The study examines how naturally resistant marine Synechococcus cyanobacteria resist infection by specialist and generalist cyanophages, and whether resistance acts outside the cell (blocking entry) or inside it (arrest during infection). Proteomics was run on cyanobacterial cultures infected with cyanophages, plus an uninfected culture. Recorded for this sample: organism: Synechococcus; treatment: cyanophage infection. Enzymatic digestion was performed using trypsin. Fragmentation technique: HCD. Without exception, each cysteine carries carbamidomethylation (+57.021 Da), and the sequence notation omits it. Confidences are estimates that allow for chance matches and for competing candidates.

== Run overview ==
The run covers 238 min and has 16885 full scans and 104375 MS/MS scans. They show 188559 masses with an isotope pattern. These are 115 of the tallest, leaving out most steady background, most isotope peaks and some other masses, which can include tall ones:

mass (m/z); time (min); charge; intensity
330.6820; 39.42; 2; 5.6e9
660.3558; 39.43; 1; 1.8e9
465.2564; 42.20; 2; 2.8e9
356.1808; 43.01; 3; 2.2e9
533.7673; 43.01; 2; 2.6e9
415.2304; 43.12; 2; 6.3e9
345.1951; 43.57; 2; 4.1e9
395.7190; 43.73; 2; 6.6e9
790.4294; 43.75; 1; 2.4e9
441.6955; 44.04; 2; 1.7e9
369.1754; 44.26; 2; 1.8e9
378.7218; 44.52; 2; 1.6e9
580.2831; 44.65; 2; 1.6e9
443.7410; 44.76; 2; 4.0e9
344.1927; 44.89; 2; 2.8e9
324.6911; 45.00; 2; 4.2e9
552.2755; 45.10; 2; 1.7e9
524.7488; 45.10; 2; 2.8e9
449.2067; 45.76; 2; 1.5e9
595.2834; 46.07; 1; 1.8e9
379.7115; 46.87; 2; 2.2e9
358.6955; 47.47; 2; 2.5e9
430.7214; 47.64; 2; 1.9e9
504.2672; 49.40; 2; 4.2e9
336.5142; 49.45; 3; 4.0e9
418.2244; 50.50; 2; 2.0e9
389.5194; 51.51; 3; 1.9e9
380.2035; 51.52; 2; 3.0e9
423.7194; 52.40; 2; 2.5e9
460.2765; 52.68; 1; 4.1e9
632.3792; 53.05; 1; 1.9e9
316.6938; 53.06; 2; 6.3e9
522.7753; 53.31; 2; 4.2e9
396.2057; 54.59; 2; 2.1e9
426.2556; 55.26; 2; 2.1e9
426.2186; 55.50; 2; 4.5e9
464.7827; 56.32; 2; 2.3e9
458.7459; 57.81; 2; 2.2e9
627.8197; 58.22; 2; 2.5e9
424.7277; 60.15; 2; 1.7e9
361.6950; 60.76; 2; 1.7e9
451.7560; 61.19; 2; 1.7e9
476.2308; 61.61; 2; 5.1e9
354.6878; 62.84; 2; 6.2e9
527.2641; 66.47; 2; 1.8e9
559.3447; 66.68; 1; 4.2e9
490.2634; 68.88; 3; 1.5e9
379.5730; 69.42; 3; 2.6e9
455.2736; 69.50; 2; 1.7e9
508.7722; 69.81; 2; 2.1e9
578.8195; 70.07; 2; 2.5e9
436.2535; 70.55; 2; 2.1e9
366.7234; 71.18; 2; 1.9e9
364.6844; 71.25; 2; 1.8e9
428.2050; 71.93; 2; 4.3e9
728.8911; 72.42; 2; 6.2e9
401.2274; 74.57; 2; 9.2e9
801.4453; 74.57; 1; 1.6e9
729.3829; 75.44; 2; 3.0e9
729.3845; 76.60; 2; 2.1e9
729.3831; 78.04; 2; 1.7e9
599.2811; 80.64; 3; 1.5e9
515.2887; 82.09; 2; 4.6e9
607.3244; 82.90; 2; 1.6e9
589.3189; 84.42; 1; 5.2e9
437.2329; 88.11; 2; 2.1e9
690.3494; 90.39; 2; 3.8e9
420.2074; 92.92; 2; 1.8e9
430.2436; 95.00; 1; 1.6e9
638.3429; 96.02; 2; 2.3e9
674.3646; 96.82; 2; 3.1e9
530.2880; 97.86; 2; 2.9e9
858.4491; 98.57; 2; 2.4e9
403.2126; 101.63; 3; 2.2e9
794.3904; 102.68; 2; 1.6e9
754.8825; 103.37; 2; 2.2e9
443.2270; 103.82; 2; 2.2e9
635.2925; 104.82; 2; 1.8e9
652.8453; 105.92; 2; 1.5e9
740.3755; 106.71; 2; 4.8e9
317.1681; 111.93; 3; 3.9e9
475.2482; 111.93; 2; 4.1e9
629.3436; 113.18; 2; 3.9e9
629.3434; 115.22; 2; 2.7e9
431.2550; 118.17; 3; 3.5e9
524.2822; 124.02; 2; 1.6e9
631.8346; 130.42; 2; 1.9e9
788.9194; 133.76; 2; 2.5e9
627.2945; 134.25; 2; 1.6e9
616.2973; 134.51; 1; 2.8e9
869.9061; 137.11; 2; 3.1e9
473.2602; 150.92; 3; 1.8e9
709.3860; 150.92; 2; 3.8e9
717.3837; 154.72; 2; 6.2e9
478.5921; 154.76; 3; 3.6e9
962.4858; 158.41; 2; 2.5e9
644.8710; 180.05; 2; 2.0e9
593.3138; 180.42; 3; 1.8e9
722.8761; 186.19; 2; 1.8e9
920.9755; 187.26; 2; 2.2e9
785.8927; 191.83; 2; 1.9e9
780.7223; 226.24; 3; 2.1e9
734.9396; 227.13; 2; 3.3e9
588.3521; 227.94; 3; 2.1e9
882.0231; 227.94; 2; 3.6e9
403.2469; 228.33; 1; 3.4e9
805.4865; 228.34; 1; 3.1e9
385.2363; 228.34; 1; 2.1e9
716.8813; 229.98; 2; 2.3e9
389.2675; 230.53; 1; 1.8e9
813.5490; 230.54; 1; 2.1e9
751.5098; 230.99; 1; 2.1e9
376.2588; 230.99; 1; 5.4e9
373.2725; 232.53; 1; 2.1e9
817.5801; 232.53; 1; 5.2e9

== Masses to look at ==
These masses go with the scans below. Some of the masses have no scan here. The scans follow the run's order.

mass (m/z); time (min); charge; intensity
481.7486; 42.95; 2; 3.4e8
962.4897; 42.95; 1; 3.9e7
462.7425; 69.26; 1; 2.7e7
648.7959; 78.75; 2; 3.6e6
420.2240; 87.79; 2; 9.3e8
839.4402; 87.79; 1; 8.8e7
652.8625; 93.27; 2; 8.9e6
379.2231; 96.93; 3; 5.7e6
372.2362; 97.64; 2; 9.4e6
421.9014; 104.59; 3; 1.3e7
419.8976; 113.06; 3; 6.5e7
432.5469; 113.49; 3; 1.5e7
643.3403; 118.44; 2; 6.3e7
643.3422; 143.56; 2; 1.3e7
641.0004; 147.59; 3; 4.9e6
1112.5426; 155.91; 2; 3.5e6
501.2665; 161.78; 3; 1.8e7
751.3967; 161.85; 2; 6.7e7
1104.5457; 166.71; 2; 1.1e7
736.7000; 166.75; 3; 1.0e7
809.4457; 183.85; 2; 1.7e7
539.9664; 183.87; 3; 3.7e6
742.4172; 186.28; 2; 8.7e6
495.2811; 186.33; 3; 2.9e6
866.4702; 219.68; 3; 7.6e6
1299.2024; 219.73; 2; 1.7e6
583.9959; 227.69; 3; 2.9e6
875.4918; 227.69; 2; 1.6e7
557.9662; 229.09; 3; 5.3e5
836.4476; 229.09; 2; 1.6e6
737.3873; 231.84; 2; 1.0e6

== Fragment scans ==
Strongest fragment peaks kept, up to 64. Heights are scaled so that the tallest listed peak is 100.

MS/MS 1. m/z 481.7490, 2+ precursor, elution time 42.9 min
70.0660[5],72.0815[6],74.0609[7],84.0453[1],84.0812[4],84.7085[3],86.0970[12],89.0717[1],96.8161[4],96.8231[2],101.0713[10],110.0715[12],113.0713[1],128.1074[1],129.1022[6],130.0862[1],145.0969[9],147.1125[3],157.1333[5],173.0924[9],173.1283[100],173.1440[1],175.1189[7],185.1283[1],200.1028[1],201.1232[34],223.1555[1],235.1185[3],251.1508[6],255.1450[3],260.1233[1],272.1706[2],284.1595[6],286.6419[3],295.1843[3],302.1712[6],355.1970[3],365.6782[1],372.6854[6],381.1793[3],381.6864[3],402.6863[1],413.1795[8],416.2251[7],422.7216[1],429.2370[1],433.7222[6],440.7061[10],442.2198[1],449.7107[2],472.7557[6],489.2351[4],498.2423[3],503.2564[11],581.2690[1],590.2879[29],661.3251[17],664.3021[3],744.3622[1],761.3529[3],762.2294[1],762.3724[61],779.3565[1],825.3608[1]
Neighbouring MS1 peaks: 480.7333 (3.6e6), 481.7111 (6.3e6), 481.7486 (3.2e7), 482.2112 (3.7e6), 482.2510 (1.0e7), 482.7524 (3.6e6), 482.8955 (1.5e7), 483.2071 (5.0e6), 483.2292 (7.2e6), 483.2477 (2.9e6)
Call: TVTASSGSPR [high, 99%]
Annotation: immonium P (70.0660), immonium V (72.0815), a1 (74.0609), int(TA-CO) (145.0969), int(TA) (173.0924), a2 (173.1283), y1 (175.1189), b2 (201.1232), y2-NH3 (255.1450), int(TAS) (260.1233), y2 (272.1706), b3-H2O (284.1595), y6-H2O^2 (286.6419), b3 (302.1712), b4-H2O (355.1970), y8-H2O^2 (372.6854), y8^2 (381.6864), y4 (416.2251), y5 (503.2564), y6 (590.2879), y7 (661.3251), y8-H2O (744.3622), y8 (762.3724)

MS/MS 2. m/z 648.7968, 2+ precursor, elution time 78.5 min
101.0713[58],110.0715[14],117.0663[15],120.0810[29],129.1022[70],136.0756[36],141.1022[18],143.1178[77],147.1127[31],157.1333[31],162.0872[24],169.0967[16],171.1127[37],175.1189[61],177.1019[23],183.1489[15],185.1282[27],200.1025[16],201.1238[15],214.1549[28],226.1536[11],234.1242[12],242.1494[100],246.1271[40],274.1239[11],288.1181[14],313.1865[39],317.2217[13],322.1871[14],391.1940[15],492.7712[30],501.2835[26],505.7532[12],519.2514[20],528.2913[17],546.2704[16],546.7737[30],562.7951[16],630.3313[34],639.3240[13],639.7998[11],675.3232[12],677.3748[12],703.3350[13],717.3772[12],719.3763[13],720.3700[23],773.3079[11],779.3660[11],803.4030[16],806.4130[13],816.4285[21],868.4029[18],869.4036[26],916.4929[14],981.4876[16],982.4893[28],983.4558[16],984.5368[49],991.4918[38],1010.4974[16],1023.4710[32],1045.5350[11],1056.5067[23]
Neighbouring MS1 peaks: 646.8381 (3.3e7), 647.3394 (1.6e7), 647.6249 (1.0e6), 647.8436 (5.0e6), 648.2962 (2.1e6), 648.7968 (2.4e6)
Call: unassigned

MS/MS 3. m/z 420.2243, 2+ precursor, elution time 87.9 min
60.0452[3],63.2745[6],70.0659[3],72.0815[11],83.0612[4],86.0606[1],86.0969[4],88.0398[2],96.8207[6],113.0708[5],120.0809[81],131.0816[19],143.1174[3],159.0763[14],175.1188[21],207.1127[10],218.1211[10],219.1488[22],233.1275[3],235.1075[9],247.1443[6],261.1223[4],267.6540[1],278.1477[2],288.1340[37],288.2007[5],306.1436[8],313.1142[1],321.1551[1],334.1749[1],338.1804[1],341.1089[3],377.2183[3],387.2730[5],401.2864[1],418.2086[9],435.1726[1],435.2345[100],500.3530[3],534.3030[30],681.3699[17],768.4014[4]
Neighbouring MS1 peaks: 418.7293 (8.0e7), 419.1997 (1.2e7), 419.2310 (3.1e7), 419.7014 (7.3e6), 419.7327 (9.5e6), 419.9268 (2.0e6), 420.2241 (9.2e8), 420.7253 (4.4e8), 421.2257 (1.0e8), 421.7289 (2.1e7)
Call: ASFVPYR [high, 99%]
Annotation: immonium S (60.0452), immonium P (70.0659), immonium V (72.0815), immonium F (120.0809), a2 (131.0816), b2 (159.0763), y1 (175.1188), int(SF-CO) (207.1127), int(FV-CO) (219.1488), int(PY-CO) (233.1275), int(SF) (235.1075), int(FV) (247.1443), int(PY) (261.1223), y4^2 (267.6540), a3 (278.1477), b3-H2O (288.1340), b3 (306.1436), y2-NH3 (321.1551), int(SFV) (334.1749), y2 (338.1804), y3-NH3 (418.2086), y3 (435.2345), y4 (534.3030), y5 (681.3699), y6 (768.4014)

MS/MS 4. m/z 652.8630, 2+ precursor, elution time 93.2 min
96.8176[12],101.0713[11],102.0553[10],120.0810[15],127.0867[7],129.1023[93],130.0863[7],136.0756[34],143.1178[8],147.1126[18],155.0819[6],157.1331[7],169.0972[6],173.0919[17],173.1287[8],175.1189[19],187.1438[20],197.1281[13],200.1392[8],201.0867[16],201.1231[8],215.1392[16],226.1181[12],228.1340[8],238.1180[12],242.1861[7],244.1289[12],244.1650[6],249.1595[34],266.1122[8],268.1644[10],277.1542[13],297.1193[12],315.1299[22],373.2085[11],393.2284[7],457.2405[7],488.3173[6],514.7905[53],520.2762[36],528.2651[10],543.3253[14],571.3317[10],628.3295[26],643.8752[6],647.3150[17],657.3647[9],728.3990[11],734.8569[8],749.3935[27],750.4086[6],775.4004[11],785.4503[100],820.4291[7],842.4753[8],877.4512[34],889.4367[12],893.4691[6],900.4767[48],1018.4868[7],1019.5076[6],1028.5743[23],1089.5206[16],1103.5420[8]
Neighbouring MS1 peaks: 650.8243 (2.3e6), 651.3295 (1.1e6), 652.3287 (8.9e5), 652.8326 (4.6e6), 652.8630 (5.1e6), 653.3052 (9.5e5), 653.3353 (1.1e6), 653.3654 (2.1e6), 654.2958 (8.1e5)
Call: YLKDPAEVTIR [high, 99%]
Annotation: immonium E (102.0553), immonium Y (136.0756), y1 (175.1189), a2 (249.1595), b2 (277.1542), y7^2 (393.2284), y4 (488.3173), y9^2 (514.7905), b4 (520.2762), y10^2 (571.3317), y7 (785.4503), y8 (900.4767), y9 (1028.5743)

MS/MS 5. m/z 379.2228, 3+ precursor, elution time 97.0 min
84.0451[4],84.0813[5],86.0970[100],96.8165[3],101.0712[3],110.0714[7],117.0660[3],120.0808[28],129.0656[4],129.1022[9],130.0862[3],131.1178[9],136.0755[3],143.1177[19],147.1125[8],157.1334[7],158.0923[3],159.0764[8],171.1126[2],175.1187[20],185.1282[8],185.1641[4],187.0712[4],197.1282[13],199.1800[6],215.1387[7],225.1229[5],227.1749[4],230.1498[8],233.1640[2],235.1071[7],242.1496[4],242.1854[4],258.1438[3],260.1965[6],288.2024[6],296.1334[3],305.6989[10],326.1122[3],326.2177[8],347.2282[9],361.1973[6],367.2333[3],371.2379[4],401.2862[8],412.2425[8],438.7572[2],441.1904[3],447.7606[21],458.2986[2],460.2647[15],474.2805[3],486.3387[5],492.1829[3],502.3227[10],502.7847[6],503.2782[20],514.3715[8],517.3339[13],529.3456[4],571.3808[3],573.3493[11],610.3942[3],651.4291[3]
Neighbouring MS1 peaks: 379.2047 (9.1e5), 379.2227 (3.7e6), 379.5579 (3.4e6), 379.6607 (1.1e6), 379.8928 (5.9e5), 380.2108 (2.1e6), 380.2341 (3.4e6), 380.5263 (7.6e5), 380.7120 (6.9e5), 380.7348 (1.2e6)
Call: LQAGDHLLLR [high, 99%]
Annotation: immonium Q-NH3 (84.0451), immonium L/I (86.0970), immonium Q (101.0712), immonium H (110.0714), int(AG) (129.0656), y1-NH3 (158.0923), y1 (175.1187), int(LL-CO) (199.1800), b2-NH3 (225.1229), int(LL) (227.1749), b2 (242.1496), y2 (288.2024), y5^2 (326.2177), y3 (401.2862), y7^2 (412.2425), y8-H2O^2 (438.7572), y8^2 (447.7606), y9-H2O^2 (502.7847), y9-NH3^2 (503.2782), y4 (514.3715), y5 (651.4291)

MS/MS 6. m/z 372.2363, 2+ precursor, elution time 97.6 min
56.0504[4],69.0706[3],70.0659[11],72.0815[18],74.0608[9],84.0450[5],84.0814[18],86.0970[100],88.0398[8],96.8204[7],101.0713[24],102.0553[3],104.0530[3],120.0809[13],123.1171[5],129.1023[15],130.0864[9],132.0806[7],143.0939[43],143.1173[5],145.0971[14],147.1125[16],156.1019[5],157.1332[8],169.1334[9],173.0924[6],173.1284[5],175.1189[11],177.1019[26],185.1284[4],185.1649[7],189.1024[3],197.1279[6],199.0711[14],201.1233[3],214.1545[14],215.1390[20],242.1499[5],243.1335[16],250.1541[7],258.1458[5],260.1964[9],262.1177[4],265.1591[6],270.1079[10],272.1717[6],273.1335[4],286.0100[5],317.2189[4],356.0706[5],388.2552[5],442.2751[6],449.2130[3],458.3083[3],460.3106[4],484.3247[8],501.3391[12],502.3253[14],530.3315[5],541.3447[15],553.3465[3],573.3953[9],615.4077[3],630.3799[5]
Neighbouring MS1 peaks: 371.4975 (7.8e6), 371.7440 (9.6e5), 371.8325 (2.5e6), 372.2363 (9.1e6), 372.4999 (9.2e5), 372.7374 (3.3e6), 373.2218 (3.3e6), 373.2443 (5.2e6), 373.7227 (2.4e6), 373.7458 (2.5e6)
Call: LELAGIK [fairly high, 95%]
Annotation: immonium E-H2O (84.0450), immonium K-NH3 (84.0814), immonium L/I (86.0970), immonium E (102.0553), y1-H2O (129.1023), y1-NH3 (130.0864), y1 (147.1125), a2 (215.1390), int(LAG) (242.1499), b2 (243.1335), y2 (260.1964), y3 (317.2189), y4 (388.2552), y5 (501.3391), y6 (630.3799)

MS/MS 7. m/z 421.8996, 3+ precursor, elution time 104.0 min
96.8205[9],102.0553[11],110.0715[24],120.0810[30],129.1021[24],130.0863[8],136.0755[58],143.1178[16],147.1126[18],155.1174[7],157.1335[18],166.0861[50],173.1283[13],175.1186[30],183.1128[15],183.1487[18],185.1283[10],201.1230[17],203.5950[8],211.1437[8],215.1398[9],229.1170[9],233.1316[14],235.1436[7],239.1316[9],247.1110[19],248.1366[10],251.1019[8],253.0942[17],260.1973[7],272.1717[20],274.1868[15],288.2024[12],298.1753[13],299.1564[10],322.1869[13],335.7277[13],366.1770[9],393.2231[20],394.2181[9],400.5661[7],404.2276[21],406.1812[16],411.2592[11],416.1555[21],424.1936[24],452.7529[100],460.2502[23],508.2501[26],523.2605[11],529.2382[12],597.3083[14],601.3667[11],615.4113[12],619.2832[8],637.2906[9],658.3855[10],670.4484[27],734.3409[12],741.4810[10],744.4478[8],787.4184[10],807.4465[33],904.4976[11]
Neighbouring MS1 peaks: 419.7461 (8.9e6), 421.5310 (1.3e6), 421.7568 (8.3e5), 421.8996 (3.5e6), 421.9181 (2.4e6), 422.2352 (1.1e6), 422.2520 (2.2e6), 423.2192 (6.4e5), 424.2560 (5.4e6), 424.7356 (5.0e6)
Call: VM[Oxidation]LPPLHGEVR [high, 99%]
Annotation: immonium E (102.0553), immonium H (110.0715), y1 (175.1186), b2-CH4SO (183.1128), b2 (247.1110), y2 (274.1868), y5^2 (299.1564), precursor-CH4SO^3 (400.5661), y7^2 (404.2276), y8^2 (452.7529), y4 (460.2502), y5 (597.3083), y7 (807.4465), y8 (904.4976)
Likely also present: HGQTVAPSLILK, charge 3, m/z 421.92; its peaks: y1 (147.1126), y2 (260.1973), b4 (424.1936), b5 (523.2605), y6 (670.4484), y7 (741.4810)

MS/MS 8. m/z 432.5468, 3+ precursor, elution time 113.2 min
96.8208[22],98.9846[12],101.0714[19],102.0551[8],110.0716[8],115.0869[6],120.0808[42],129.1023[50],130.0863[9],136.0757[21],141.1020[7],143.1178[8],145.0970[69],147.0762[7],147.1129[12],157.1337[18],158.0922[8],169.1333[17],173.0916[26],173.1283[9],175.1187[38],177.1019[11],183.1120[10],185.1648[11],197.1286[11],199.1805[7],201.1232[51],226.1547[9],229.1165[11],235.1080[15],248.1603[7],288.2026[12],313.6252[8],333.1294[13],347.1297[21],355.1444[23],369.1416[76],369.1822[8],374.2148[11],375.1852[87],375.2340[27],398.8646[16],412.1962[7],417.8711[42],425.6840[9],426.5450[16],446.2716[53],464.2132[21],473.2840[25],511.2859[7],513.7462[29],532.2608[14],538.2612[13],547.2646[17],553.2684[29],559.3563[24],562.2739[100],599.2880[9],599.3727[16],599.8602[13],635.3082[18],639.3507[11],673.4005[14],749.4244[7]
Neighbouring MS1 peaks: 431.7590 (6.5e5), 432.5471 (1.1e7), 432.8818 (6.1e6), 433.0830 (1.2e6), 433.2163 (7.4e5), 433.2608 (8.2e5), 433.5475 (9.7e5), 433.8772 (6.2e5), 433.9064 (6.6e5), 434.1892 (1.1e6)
Call: TAPVGGSELASLR with a calcium ion in place of two protons (+37.947 Da) (unlocalised) [fairly high, 90%]
Annotation: a2 (145.0970), y1-NH3 (158.0922), b2 (173.0916), y1 (175.1187), y2 (288.2026), y11^3 (375.1852), y3 (375.2340), y12^3 (398.8646), precursor-H2O^3 (426.5450), y4 (446.2716), y9^2 (464.2132), y10^2 (513.7462), y11-H2O^2 (553.2684), y5 (559.3563), y11^2 (562.2739)

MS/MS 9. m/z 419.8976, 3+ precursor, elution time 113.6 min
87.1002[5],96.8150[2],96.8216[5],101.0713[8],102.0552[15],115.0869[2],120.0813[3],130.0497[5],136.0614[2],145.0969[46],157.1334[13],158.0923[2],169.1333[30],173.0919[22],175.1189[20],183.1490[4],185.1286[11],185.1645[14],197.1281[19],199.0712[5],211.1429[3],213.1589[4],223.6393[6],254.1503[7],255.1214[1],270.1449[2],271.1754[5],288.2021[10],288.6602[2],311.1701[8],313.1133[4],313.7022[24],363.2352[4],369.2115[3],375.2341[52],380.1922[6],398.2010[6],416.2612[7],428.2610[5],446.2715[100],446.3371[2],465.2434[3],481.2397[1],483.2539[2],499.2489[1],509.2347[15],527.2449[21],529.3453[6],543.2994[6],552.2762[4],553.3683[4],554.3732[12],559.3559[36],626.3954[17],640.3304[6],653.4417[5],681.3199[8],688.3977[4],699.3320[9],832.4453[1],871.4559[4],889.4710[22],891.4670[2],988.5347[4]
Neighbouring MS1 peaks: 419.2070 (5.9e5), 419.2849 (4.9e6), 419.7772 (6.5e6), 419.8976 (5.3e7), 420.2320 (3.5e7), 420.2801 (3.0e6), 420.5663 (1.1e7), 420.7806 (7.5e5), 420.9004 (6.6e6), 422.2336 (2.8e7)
Against scan 8, the neutral mass is about 37.95 Da lighter. The peaks in common include scan 8's b2, y1, y2, y3, y4 and y5. Moved by the same mass, divided by the ion's charge: scan 8's y11^2 to 543.2994.
Call: TAPVGGSELASLR [high, 99%]
Annotation: immonium E (102.0552), a2 (145.0969), int(LA-CO) (157.1334), y1-NH3 (158.0923), int(PV-CO) (169.1333), b2 (173.0919), y1 (175.1189), int(LA) (185.1286), int(PV) (197.1281), y4^2 (223.6393), int(PVG) (254.1503), b3 (270.1449), y2-NH3 (271.1754), y2 (288.2021), int(PVGG) (311.1701), b4 (369.2115), y3 (375.2341), int(PVGGS) (398.2010), y4-H2O (428.2610), y4 (446.2715), b6-H2O (465.2434), b6 (483.2539), int(PVGGSE) (527.2449), y11^2 (543.2994), b7-H2O (552.2762), y5 (559.3559), b8-H2O (681.3199), y6 (688.3977), b8 (699.3320), y8 (832.4453), y9-H2O (871.4559), y9 (889.4710), y10 (988.5347)

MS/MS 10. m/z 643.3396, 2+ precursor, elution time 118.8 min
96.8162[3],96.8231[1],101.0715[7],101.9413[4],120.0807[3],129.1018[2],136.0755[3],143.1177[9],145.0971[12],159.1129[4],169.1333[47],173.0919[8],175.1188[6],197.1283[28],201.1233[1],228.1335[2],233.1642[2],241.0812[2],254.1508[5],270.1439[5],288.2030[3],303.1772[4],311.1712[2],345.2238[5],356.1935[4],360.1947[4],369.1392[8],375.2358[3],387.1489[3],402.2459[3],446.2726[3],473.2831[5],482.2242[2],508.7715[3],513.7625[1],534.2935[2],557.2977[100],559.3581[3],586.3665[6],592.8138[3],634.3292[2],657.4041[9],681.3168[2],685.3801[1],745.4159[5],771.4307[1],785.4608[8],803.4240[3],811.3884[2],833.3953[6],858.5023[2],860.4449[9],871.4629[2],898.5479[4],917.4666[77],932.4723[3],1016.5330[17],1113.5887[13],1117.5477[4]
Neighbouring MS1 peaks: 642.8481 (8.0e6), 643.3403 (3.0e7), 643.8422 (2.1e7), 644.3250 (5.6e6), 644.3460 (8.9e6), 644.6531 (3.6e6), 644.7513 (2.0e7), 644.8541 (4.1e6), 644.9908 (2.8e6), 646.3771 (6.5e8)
Against scan 9, this peptide measures about 27.99 Da heavier. The peaks in common include scan 9's b2, b3, y1, y2, y3, y4 and y5. Moved by the same mass, divided by the ion's charge: scan 9's y8 to 860.4449, y9 to 917.4666, y10 to 1016.5330, y11^2 to 557.2977.
Call: TAPVGGS[Formyl]ELASLR [fairly high, 85%]
Annotation: a2 (145.0971), int(PV-CO) (169.1333), b2 (173.0919), y1 (175.1188), int(PV) (197.1283), int(SL) (201.1233), int(PVG) (254.1508), b3 (270.1439), y2 (288.2030), int(PVGG) (311.1712), y3 (375.2358), y4 (446.2726), y10^2 (508.7715), y11^2 (557.2977), y5 (559.3581), y12^2 (592.8138), precursor-H2O^2 (634.3292), y7 (803.4240), y8 (860.4449), y9 (917.4666), y10 (1016.5330), y11 (1113.5887)

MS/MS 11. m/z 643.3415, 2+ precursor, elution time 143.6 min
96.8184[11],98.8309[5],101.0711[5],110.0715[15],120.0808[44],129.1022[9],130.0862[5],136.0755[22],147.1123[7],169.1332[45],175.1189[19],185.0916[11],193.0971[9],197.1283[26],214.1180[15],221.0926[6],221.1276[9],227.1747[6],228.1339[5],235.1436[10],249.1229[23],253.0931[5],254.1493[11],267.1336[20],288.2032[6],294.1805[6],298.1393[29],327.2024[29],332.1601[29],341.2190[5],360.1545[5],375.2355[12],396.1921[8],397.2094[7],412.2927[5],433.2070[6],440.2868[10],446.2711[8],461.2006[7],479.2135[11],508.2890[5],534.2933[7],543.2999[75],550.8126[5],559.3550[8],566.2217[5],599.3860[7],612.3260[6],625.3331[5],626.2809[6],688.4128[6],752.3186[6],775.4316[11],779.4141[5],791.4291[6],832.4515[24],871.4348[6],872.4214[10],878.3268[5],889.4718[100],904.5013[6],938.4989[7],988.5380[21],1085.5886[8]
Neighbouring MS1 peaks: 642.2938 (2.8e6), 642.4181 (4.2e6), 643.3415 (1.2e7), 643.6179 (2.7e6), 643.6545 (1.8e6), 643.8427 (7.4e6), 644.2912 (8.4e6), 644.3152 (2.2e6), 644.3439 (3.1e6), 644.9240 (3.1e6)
Call: T[Formyl]APVGGSELASLR [low, 50%]; [Formyl]-TAPVGGSELASLR [low, 40%]
Annotation for the leading candidate: y1 (175.1189), int(VGG) (214.1180), int(PVG) (254.1493), y2 (288.2032), b3 (298.1393), y3 (375.2355), b4 (397.2094), y4 (446.2711), y11-H2O^2 (534.2933), y11^2 (543.2999), y5 (559.3550), y7 (775.4316), y8 (832.4515), y9 (889.4718), y10 (988.5380), y11 (1085.5886)

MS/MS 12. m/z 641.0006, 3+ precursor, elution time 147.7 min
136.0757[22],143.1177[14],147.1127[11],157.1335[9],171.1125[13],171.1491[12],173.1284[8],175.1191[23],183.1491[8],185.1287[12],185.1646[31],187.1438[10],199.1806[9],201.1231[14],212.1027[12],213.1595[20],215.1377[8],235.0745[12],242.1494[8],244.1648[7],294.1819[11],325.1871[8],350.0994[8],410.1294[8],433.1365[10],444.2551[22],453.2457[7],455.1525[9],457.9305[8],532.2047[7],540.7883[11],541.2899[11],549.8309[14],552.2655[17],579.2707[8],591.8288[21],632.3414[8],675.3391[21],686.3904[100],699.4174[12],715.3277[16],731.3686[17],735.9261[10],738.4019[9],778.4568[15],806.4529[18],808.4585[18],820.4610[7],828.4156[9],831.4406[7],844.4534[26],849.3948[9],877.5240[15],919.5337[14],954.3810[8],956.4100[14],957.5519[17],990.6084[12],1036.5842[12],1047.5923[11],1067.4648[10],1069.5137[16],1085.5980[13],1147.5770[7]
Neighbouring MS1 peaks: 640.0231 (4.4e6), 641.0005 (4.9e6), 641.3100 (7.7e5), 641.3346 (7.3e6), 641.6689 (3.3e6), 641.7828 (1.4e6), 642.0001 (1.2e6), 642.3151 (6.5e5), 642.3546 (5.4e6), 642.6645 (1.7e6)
Call: M[Oxidation]SDTVPNLQLSFKPATR [high, 99%]
Annotation: y1 (175.1191), b2 (235.0745), int(PNL) (325.1871), b3 (350.0994), b4-H2O (433.1365), y4 (444.2551), int(PNLQ) (453.2457), b5-H2O (532.2047), y12^2 (686.3904), y13^2 (735.9261), y7 (806.4529), y8 (919.5337), y9 (1047.5923)

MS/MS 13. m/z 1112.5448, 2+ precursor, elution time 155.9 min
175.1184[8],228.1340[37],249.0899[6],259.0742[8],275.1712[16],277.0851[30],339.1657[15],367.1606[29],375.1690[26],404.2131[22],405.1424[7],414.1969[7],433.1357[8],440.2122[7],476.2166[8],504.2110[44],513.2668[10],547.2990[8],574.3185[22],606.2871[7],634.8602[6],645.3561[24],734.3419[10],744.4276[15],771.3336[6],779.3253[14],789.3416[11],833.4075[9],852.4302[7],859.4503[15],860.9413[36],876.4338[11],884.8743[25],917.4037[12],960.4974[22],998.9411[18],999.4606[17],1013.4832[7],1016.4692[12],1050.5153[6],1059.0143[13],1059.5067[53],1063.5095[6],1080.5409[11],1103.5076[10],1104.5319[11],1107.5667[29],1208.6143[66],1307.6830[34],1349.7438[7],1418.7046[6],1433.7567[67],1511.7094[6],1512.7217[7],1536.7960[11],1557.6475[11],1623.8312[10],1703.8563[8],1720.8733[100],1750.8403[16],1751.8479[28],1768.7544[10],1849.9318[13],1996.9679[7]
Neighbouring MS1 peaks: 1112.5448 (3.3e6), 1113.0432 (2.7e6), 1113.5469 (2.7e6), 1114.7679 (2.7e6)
Call: VQM[Oxidation]EPSTQVTFTDVAGIEGAK [high, 99%]
Annotation: b2 (228.1340), int(M[Oxidation]E-CO) (249.0899), int(M[Oxidation]E-H2O) (259.0742), y3 (275.1712), int(M[Oxidation]E) (277.0851), b3 (375.1690), y4 (404.2131), int(QM[Oxidation]E) (405.1424), int(PSTQ) (414.1969), b4-CH4SO (440.2122), a4 (476.2166), b4 (504.2110), int(PSTQV) (513.2668), y6 (574.3185), y7 (645.3561), y8 (744.4276), b7-H2O (771.3336), b7 (789.3416), y17-NH3^2 (852.4302), y9 (859.4503), y17^2 (860.9413), b8 (917.4037), y10 (960.4974), b9 (1016.4692), precursor-CH4SO^2 (1080.5409), y11 (1107.5667), y12 (1208.6143), y13 (1307.6830), y14-NH3 (1418.7046), y15 (1536.7960), y16 (1623.8312), y17-NH3 (1703.8563), y17 (1720.8733), y18 (1849.9318), y19 (1996.9679)

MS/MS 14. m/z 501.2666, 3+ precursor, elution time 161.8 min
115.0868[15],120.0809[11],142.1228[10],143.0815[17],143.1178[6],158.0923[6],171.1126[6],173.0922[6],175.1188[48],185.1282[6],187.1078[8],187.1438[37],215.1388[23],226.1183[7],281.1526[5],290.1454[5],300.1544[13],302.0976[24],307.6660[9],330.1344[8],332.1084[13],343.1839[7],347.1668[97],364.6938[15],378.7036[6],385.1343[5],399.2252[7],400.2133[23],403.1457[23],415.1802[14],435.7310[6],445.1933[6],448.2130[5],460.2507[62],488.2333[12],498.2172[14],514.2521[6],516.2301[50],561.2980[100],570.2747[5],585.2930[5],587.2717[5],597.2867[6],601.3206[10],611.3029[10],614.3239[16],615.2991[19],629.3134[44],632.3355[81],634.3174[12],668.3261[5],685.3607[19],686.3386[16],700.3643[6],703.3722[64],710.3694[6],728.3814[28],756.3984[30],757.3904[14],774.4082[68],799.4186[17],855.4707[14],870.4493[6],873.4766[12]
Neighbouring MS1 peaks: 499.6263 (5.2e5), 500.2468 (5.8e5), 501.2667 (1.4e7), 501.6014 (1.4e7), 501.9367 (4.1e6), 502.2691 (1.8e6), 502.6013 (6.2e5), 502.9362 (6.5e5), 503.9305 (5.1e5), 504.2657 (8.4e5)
Call: ITDDALVAAATLGDR [high, 99%]
Annotation: int(AA-CO) (115.0868), int(AA) (143.0815), int(VA-CO) (143.1178), y1-NH3 (158.0923), int(VA) (171.1126), int(AT) (173.0922), y1 (175.1188), int(AL) (185.1282), a2 (187.1438), b2 (215.1388), y5^2 (281.1526), y2 (290.1454), int(DAL) (300.1544), int(DDA) (302.0976), y6-H2O^2 (307.6660), int(TDD) (332.1084), y7-H2O^2 (343.1839), y3 (347.1668), y8-H2O^2 (378.7036), int(DALV) (399.2252), int(TDDA) (403.1457), int(DDAL) (415.1802), b4 (445.1933), y4 (460.2507), a5 (488.2333), b5-H2O (498.2172), b5 (516.2301), y5 (561.2980), a6 (601.3206), b6-H2O (611.3029), y6-H2O (614.3239), b6 (629.3134), y6 (632.3355), y7-H2O (685.3607), y7 (703.3722), b7-H2O (710.3694), b7 (728.3814), y8-H2O (756.3984), y8 (774.4082), b8 (799.4186), y9-H2O (855.4707), b9 (870.4493), y9 (873.4766)

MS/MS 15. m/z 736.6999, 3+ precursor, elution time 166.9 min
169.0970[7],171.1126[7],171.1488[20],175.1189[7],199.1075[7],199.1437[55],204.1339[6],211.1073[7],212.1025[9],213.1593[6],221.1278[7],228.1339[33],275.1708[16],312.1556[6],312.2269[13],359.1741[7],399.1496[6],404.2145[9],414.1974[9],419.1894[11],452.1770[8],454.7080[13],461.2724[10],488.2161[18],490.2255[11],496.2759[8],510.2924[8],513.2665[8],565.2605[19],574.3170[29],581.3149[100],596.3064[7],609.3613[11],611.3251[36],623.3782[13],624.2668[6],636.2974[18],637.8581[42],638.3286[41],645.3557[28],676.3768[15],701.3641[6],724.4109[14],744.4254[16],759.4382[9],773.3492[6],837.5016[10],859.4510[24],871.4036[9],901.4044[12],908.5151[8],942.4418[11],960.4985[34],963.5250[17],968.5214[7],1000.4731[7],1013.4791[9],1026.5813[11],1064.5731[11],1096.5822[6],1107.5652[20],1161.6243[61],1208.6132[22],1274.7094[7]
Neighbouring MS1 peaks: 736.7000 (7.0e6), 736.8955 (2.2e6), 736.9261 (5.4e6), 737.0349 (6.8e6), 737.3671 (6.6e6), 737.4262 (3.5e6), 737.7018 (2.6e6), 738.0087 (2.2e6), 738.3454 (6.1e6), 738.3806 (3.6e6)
Compared with scan 13, the neutral mass is about 16.00 Da lighter. Recurring here: that scan's y4, y6, y7, y8, y9, y10, y11 and y12. Moved by the same mass: scan 13's b3 to 359.1741, b4 to 488.2161, b7 to 773.3492, b8 to 901.4044, b9 to 1000.4731.
Call: VQMEPSTQVTFTDVAGIEGAK [high, 99%]
Annotation: b2-NH3 (211.1073), b2 (228.1339), y3 (275.1708), b3 (359.1741), y4 (404.2145), int(PSTQ) (414.1974), b4 (488.2161), int(PSTQV) (513.2665), y6 (574.3170), y7 (645.3557), y8 (744.4254), b7 (773.3492), y9 (859.4510), b8 (901.4044), y10 (960.4985), b9 (1000.4731), y11 (1107.5652), y12 (1208.6132)

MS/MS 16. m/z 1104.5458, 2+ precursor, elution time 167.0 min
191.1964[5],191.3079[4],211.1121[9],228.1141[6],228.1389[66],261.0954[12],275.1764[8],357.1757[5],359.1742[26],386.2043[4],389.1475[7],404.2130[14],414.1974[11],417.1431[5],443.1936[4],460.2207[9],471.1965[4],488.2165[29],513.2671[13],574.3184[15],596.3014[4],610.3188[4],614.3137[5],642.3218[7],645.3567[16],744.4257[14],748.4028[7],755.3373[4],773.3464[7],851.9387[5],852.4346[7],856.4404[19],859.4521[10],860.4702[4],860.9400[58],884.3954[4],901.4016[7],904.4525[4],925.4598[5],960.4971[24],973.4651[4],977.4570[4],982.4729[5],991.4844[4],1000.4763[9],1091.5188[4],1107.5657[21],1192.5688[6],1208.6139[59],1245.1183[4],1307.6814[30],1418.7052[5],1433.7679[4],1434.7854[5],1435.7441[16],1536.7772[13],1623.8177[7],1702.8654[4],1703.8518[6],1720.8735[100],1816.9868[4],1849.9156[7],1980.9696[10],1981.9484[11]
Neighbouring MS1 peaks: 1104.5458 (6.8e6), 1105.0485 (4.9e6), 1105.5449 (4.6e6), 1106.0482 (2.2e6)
Same neutral mass as scan 15, at another charge and at about the same time. Shared peaks include that scan's y4, y6, y7, y8, y9, y10, y11 and y12.
Call: VQMEPSTQVTFTDVAGIEGAK [high, 99%]
Annotation: int(GIEG) (357.1757), b3 (359.1742), y4-H2O (386.2043), int(QME) (389.1475), y4 (404.2130), int(PSTQ) (414.1974), a4 (460.2207), b4 (488.2165), int(PSTQV) (513.2671), y6 (574.3184), y12-NH3^2 (596.3014), int(PSTQVT) (614.3137), y7 (645.3567), y8 (744.4257), b7-H2O (755.3373), b7 (773.3464), y17-H2O^2 (851.9387), y17-NH3^2 (852.4346), y9 (859.4521), y17^2 (860.9400), b8 (901.4016), y18^2 (925.4598), y10 (960.4971), b9-H2O (982.4729), b9 (1000.4763), y11 (1107.5657), y12 (1208.6139), y13 (1307.6814), y14-NH3 (1418.7052), y14 (1435.7441), y15 (1536.7772), y16 (1623.8177), y17-H2O (1702.8654), y17-NH3 (1703.8518), y17 (1720.8735), y18 (1849.9156), y19 (1980.9696)

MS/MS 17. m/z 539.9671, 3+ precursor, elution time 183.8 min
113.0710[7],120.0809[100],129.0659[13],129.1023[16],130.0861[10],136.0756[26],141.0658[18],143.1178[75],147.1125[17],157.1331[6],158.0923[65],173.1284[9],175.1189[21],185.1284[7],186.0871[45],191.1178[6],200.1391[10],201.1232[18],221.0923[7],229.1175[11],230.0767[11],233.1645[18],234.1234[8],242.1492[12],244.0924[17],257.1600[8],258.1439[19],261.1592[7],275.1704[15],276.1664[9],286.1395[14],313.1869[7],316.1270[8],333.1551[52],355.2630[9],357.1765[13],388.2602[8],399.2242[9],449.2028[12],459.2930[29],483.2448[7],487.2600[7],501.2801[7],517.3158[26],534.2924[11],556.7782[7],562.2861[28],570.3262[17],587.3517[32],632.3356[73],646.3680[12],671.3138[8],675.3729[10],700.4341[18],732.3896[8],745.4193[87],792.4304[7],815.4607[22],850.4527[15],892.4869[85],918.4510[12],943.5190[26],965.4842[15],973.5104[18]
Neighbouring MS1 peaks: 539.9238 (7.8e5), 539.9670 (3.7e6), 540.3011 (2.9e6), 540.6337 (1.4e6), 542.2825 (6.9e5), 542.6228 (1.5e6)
Call: YGVELIGADLQAIQK [high, 99%]
Annotation: y1-H2O (129.1023), y1-NH3 (130.0861), immonium Y (136.0756), y1 (147.1125), b2 (221.0923), int(IGA) (242.1492), int(GAD) (244.0924), y2-H2O (257.1600), y2-NH3 (258.1439), y2 (275.1704), int(GVE) (286.1395), int(LQA) (313.1869), int(DLQ) (357.1765), y3 (388.2602), y7-H2O^2 (399.2242), b4 (449.2028), y4 (459.2930), precursor-NH3^3 (534.2924), b5 (562.2861), y5-NH3 (570.3262), y5 (587.3517), b6 (675.3729), y6 (700.4341), b7 (732.3896), y7 (815.4607), b9 (918.4510), y9 (943.5190)

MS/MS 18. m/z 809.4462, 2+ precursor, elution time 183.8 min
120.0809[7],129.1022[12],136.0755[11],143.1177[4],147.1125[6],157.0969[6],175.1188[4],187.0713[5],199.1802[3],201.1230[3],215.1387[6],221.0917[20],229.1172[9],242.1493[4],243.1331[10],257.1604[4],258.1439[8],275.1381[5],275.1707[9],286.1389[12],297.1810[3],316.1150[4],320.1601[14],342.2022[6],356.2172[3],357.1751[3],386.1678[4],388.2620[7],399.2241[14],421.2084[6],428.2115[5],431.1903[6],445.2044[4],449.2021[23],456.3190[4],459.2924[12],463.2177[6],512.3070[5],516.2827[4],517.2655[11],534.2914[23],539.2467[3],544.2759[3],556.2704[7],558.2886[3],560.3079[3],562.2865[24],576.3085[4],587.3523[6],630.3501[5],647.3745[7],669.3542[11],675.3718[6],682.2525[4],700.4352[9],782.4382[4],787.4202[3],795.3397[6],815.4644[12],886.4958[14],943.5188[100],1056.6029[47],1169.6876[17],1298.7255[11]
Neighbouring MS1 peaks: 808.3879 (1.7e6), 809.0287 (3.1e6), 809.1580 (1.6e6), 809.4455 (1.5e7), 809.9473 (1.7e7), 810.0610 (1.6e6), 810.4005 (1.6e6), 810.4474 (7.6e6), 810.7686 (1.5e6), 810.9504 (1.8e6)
Same neutral mass as scan 17, in a different charge state and at about the same time. The peaks in common include scan 17's b6, y1, y2, y4, y5, y6, y7 and y9.
Call: YGVELIGADLQAIQK [high, 99%]
Annotation: y1-H2O (129.1022), immonium Y (136.0755), y1 (147.1125), int(GV) (157.0969), int(AD) (187.0713), int(VE-CO) (201.1230), int(EL-CO) (215.1387), b2 (221.0917), int(VE) (229.1172), int(LQ) (242.1493), int(EL) (243.1331), y2-H2O (257.1604), y2-NH3 (258.1439), y2 (275.1707), int(GVE) (286.1389), b3 (320.1601), int(VEL) (342.2022), int(ELI) (356.2172), int(DLQ) (357.1751), int(GVEL) (399.2241), a4 (421.2084), int(ADLQ) (428.2115), b4-H2O (431.1903), b4 (449.2021), y4 (459.2924), a5 (534.2914), b5-H2O (544.2759), b5 (562.2865), y5 (587.3523), a6 (647.3745), b6 (675.3718), y6 (700.4352), y7 (815.4644), y8 (886.4958), y9 (943.5188), y10 (1056.6029), y11 (1169.6876), y12 (1298.7255)

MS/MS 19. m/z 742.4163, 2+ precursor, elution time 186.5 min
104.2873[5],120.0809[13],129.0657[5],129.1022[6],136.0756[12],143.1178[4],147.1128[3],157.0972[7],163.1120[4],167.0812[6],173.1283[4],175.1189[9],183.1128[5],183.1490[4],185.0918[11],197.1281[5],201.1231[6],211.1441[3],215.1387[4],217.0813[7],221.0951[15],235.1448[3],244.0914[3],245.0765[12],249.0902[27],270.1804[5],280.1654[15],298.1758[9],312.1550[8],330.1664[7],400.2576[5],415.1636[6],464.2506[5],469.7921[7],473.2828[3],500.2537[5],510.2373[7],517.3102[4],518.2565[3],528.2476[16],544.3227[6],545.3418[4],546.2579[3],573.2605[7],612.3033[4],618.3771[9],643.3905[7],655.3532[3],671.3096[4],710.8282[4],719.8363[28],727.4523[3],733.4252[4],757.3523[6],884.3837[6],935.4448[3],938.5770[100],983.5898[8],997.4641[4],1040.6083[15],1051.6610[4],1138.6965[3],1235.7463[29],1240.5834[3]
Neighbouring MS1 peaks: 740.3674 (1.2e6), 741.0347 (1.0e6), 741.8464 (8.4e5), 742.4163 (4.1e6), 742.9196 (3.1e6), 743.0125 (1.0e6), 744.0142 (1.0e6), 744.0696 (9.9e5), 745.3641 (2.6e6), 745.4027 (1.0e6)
Call: M[Oxidation]TPSIPVVVAGALGR [high, 99%]
Annotation: int(AG) (129.0657), int(SI-CO) (173.1283), y1 (175.1189), int(SI-H2O) (183.1128), int(IP-CO) (183.1490), b2-CH4SO (185.0918), int(PV) (197.1281), int(SI) (201.1231), int(IP) (211.1441), a2 (221.0951), b2 (249.0902), int(VVA) (270.1804), int(PSI-H2O) (280.1654), int(PSI) (298.1758), b4-H2O (415.1636), y10^2 (469.7921), y5 (473.2828), b5-H2O (528.2476), y6 (544.3227), b5 (546.2579), y13^2 (618.3771), y7 (643.3905), y10 (938.5770), y11 (1051.6610), y12 (1138.6965), y13 (1235.7463)

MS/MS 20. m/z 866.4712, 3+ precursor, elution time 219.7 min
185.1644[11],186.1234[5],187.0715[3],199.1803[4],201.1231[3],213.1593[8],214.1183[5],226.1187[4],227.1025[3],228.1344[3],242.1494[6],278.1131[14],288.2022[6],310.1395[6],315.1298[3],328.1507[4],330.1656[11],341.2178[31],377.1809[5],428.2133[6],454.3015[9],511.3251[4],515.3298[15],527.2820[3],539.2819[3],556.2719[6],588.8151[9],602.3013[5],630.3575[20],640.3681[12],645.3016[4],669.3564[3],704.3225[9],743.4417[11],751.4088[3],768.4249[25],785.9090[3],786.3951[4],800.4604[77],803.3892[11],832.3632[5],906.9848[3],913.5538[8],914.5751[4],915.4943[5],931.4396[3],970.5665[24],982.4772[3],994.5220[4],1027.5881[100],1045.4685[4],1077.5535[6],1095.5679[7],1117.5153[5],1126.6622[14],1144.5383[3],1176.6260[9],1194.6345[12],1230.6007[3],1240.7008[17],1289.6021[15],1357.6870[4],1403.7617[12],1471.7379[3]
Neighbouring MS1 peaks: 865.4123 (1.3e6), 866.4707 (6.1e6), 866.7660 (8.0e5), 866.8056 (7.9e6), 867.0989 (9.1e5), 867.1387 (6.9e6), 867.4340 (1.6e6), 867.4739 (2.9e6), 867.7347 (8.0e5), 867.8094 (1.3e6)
Call: VIQLGEQPETVYNVGGLGIDNILR [high, 99%]
Annotation: a2 (185.1644), int(NV-CO) (186.1234), int(GE) (187.0715), int(TV) (201.1231), b2 (213.1593), int(NV) (214.1183), int(QP) (226.1187), int(PE) (227.1025), int(NI) (228.1344), int(IQ) (242.1494), int(YN) (278.1131), y2 (288.2022), int(PET-H2O) (310.1395), int(GEQ) (315.1298), int(PET) (328.1507), int(ETV) (330.1656), b3 (341.2178), int(VYN) (377.1809), int(QLGE) (428.2133), b4 (454.3015), b5 (511.3251), y4 (515.3298), y5 (630.3575), b6 (640.3681), int(PETVYN) (704.3225), y6 (743.4417), b7 (768.4249), y7 (800.4604), y17-NH3^2 (906.9848), y8 (913.5538), y17^2 (915.4943), y9 (970.5665), b9 (994.5220), y10 (1027.5881), b10-H2O (1077.5535), b10 (1095.5679), y11 (1126.6622), b11-H2O (1176.6260), b11 (1194.6345), y12 (1240.7008), b12 (1357.6870), y13 (1403.7617), b13 (1471.7379)

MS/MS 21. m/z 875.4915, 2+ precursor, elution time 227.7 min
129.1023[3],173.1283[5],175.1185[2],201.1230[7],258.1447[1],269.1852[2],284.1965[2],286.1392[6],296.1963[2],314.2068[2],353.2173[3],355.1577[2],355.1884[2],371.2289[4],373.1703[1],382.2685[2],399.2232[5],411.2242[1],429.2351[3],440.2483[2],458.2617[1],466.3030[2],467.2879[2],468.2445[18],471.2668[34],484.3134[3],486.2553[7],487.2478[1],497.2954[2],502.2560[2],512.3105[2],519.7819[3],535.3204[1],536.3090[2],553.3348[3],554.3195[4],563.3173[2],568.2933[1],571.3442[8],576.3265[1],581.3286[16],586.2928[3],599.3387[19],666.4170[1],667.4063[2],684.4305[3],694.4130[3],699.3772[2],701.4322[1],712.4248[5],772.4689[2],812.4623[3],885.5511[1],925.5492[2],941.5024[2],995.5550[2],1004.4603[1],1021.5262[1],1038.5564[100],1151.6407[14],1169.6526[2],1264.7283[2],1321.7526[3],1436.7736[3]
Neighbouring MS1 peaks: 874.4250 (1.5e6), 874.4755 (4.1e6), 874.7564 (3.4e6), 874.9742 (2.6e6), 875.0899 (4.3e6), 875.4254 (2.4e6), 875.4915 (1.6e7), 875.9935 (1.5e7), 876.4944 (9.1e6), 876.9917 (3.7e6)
Call: SLLDGLIPELLDPQAR [high, 99%]
Annotation: a2 (173.1283), y1 (175.1185), b2 (201.1230), int(GLI) (284.1965), int(LDG) (286.1392), b3-H2O (296.1963), b3 (314.2068), int(LLDG) (399.2232), b4-H2O (411.2242), b4 (429.2351), a5 (458.2617), b5-H2O (468.2445), y4 (471.2668), b5 (486.2553), y9^2 (519.7819), int(PELLD) (568.2933), a6 (571.3442), y10^2 (576.3265), b6-H2O (581.3286), y5 (586.2928), b6 (599.3387), a7 (684.4305), b7-H2O (694.4130), y6 (699.3772), b7 (712.4248), y7 (812.4623), y8 (941.5024), y9-NH3 (1021.5262), y9 (1038.5564), y10 (1151.6407), y11 (1264.7283), y12 (1321.7526), y13 (1436.7736)

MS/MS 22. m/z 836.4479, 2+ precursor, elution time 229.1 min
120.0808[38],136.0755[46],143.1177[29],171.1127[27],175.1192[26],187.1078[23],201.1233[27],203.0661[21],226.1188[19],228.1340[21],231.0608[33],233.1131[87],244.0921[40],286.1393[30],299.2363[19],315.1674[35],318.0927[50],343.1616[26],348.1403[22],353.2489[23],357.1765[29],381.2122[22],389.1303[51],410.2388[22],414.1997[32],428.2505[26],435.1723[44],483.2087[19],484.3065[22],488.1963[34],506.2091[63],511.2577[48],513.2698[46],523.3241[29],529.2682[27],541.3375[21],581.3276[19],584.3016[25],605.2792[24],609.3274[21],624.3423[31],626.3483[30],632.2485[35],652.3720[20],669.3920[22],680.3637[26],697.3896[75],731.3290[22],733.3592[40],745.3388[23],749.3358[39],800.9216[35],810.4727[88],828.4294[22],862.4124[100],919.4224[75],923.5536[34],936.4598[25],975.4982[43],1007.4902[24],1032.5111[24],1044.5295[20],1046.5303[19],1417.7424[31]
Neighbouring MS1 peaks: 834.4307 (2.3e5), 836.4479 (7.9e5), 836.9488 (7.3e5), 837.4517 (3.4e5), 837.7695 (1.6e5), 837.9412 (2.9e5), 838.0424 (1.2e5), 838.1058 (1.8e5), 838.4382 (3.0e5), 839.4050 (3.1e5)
Call: GLDQVLALLGSVASDDV [fairly high, 90%]
Annotation: a2 (143.1177), b2 (171.1127), int(SV) (187.1078), int(SD) (203.0661), int(QV) (228.1340), int(DD) (231.0608), y2 (233.1131), int(DQ) (244.0921), b3 (286.1393), int(GSVA) (315.1674), int(SDD) (318.0927), int(DQV) (343.1616), y3 (348.1403), int(LDQ) (357.1765), int(ASDD) (389.1303), b4 (414.1997), y4 (435.1723), y5-H2O (488.1963), y5 (506.2091), b5 (513.2698), y6 (605.2792), b6-NH3 (609.3274), b6 (626.3483), a7 (669.3920), b7-NH3 (680.3637), b7 (697.3896), y8-H2O (731.3290), y8 (749.3358), b8 (810.4727), y9 (862.4124), b9 (923.5536), y10 (975.4982), y11 (1046.5303)

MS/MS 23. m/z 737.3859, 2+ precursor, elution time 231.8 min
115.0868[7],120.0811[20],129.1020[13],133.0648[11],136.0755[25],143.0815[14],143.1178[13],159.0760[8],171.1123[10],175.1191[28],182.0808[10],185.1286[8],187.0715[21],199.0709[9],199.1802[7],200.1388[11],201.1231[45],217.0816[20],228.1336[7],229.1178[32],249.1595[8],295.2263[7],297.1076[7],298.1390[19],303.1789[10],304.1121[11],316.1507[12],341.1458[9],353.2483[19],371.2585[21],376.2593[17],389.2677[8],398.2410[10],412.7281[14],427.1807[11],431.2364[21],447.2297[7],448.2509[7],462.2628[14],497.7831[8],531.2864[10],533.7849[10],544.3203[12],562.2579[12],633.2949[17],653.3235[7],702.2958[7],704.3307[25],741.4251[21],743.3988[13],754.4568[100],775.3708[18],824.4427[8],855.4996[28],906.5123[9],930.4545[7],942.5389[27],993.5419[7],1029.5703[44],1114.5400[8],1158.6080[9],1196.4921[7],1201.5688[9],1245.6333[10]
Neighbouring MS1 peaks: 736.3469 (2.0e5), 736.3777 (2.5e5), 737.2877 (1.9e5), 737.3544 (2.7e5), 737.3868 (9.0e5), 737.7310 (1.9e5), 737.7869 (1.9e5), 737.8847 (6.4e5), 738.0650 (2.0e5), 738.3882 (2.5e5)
Call: DLSESSTPLLQQR [fairly high, 90%]
Annotation: y1 (175.1191), int(SE-H2O) (199.0709), a2 (201.1231), int(SE) (217.0816), b2 (229.1178), b3-H2O (298.1390), y2 (303.1789), int(SES) (304.1121), b3 (316.1507), b4-H2O (427.1807), y3 (431.2364), y4 (544.3203), b7-H2O (702.2958), y6 (754.4568), y7 (855.4996), y8 (942.5389), y9 (1029.5703), y10 (1158.6080), y11 (1245.6333)

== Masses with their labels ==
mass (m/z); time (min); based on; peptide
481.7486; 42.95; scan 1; TVTASSGSPR
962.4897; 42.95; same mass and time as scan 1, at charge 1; TVTASSGSPR
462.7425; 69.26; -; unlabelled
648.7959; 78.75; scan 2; unlabelled
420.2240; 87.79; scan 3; ASFVPYR
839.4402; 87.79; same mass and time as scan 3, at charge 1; ASFVPYR
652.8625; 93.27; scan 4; YLKDPAEVTIR
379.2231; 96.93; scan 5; LQAGDHLLLR
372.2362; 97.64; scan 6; LELAGIK
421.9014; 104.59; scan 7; VM[Oxidation]LPPLHGEVR
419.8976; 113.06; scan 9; TAPVGGSELASLR
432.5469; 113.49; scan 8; TAPVGGSELASLR, carrying a calcium ion in place of two protons (+37.947 Da) at an undetermined site
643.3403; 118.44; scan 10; TAPVGGS[Formyl]ELASLR
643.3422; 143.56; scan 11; T[Formyl]APVGGSELASLR (site uncertain)
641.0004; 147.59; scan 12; M[Oxidation]SDTVPNLQLSFKPATR
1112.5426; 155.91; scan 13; VQM[Oxidation]EPSTQVTFTDVAGIEGAK
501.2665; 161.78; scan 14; ITDDALVAAATLGDR
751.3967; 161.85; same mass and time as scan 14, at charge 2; ITDDALVAAATLGDR
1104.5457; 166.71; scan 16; VQMEPSTQVTFTDVAGIEGAK
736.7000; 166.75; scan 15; VQMEPSTQVTFTDVAGIEGAK
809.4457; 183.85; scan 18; YGVELIGADLQAIQK
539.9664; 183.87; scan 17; YGVELIGADLQAIQK
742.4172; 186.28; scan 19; M[Oxidation]TPSIPVVVAGALGR
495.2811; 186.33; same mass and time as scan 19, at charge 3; M[Oxidation]TPSIPVVVAGALGR
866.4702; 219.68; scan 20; VIQLGEQPETVYNVGGLGIDNILR
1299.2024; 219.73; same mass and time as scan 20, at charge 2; VIQLGEQPETVYNVGGLGIDNILR
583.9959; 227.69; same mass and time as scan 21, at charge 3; SLLDGLIPELLDPQAR
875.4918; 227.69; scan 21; SLLDGLIPELLDPQAR
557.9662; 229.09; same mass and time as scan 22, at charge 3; GLDQVLALLGSVASDDV
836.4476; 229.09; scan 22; GLDQVLALLGSVASDDV
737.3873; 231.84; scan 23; DLSESSTPLLQQR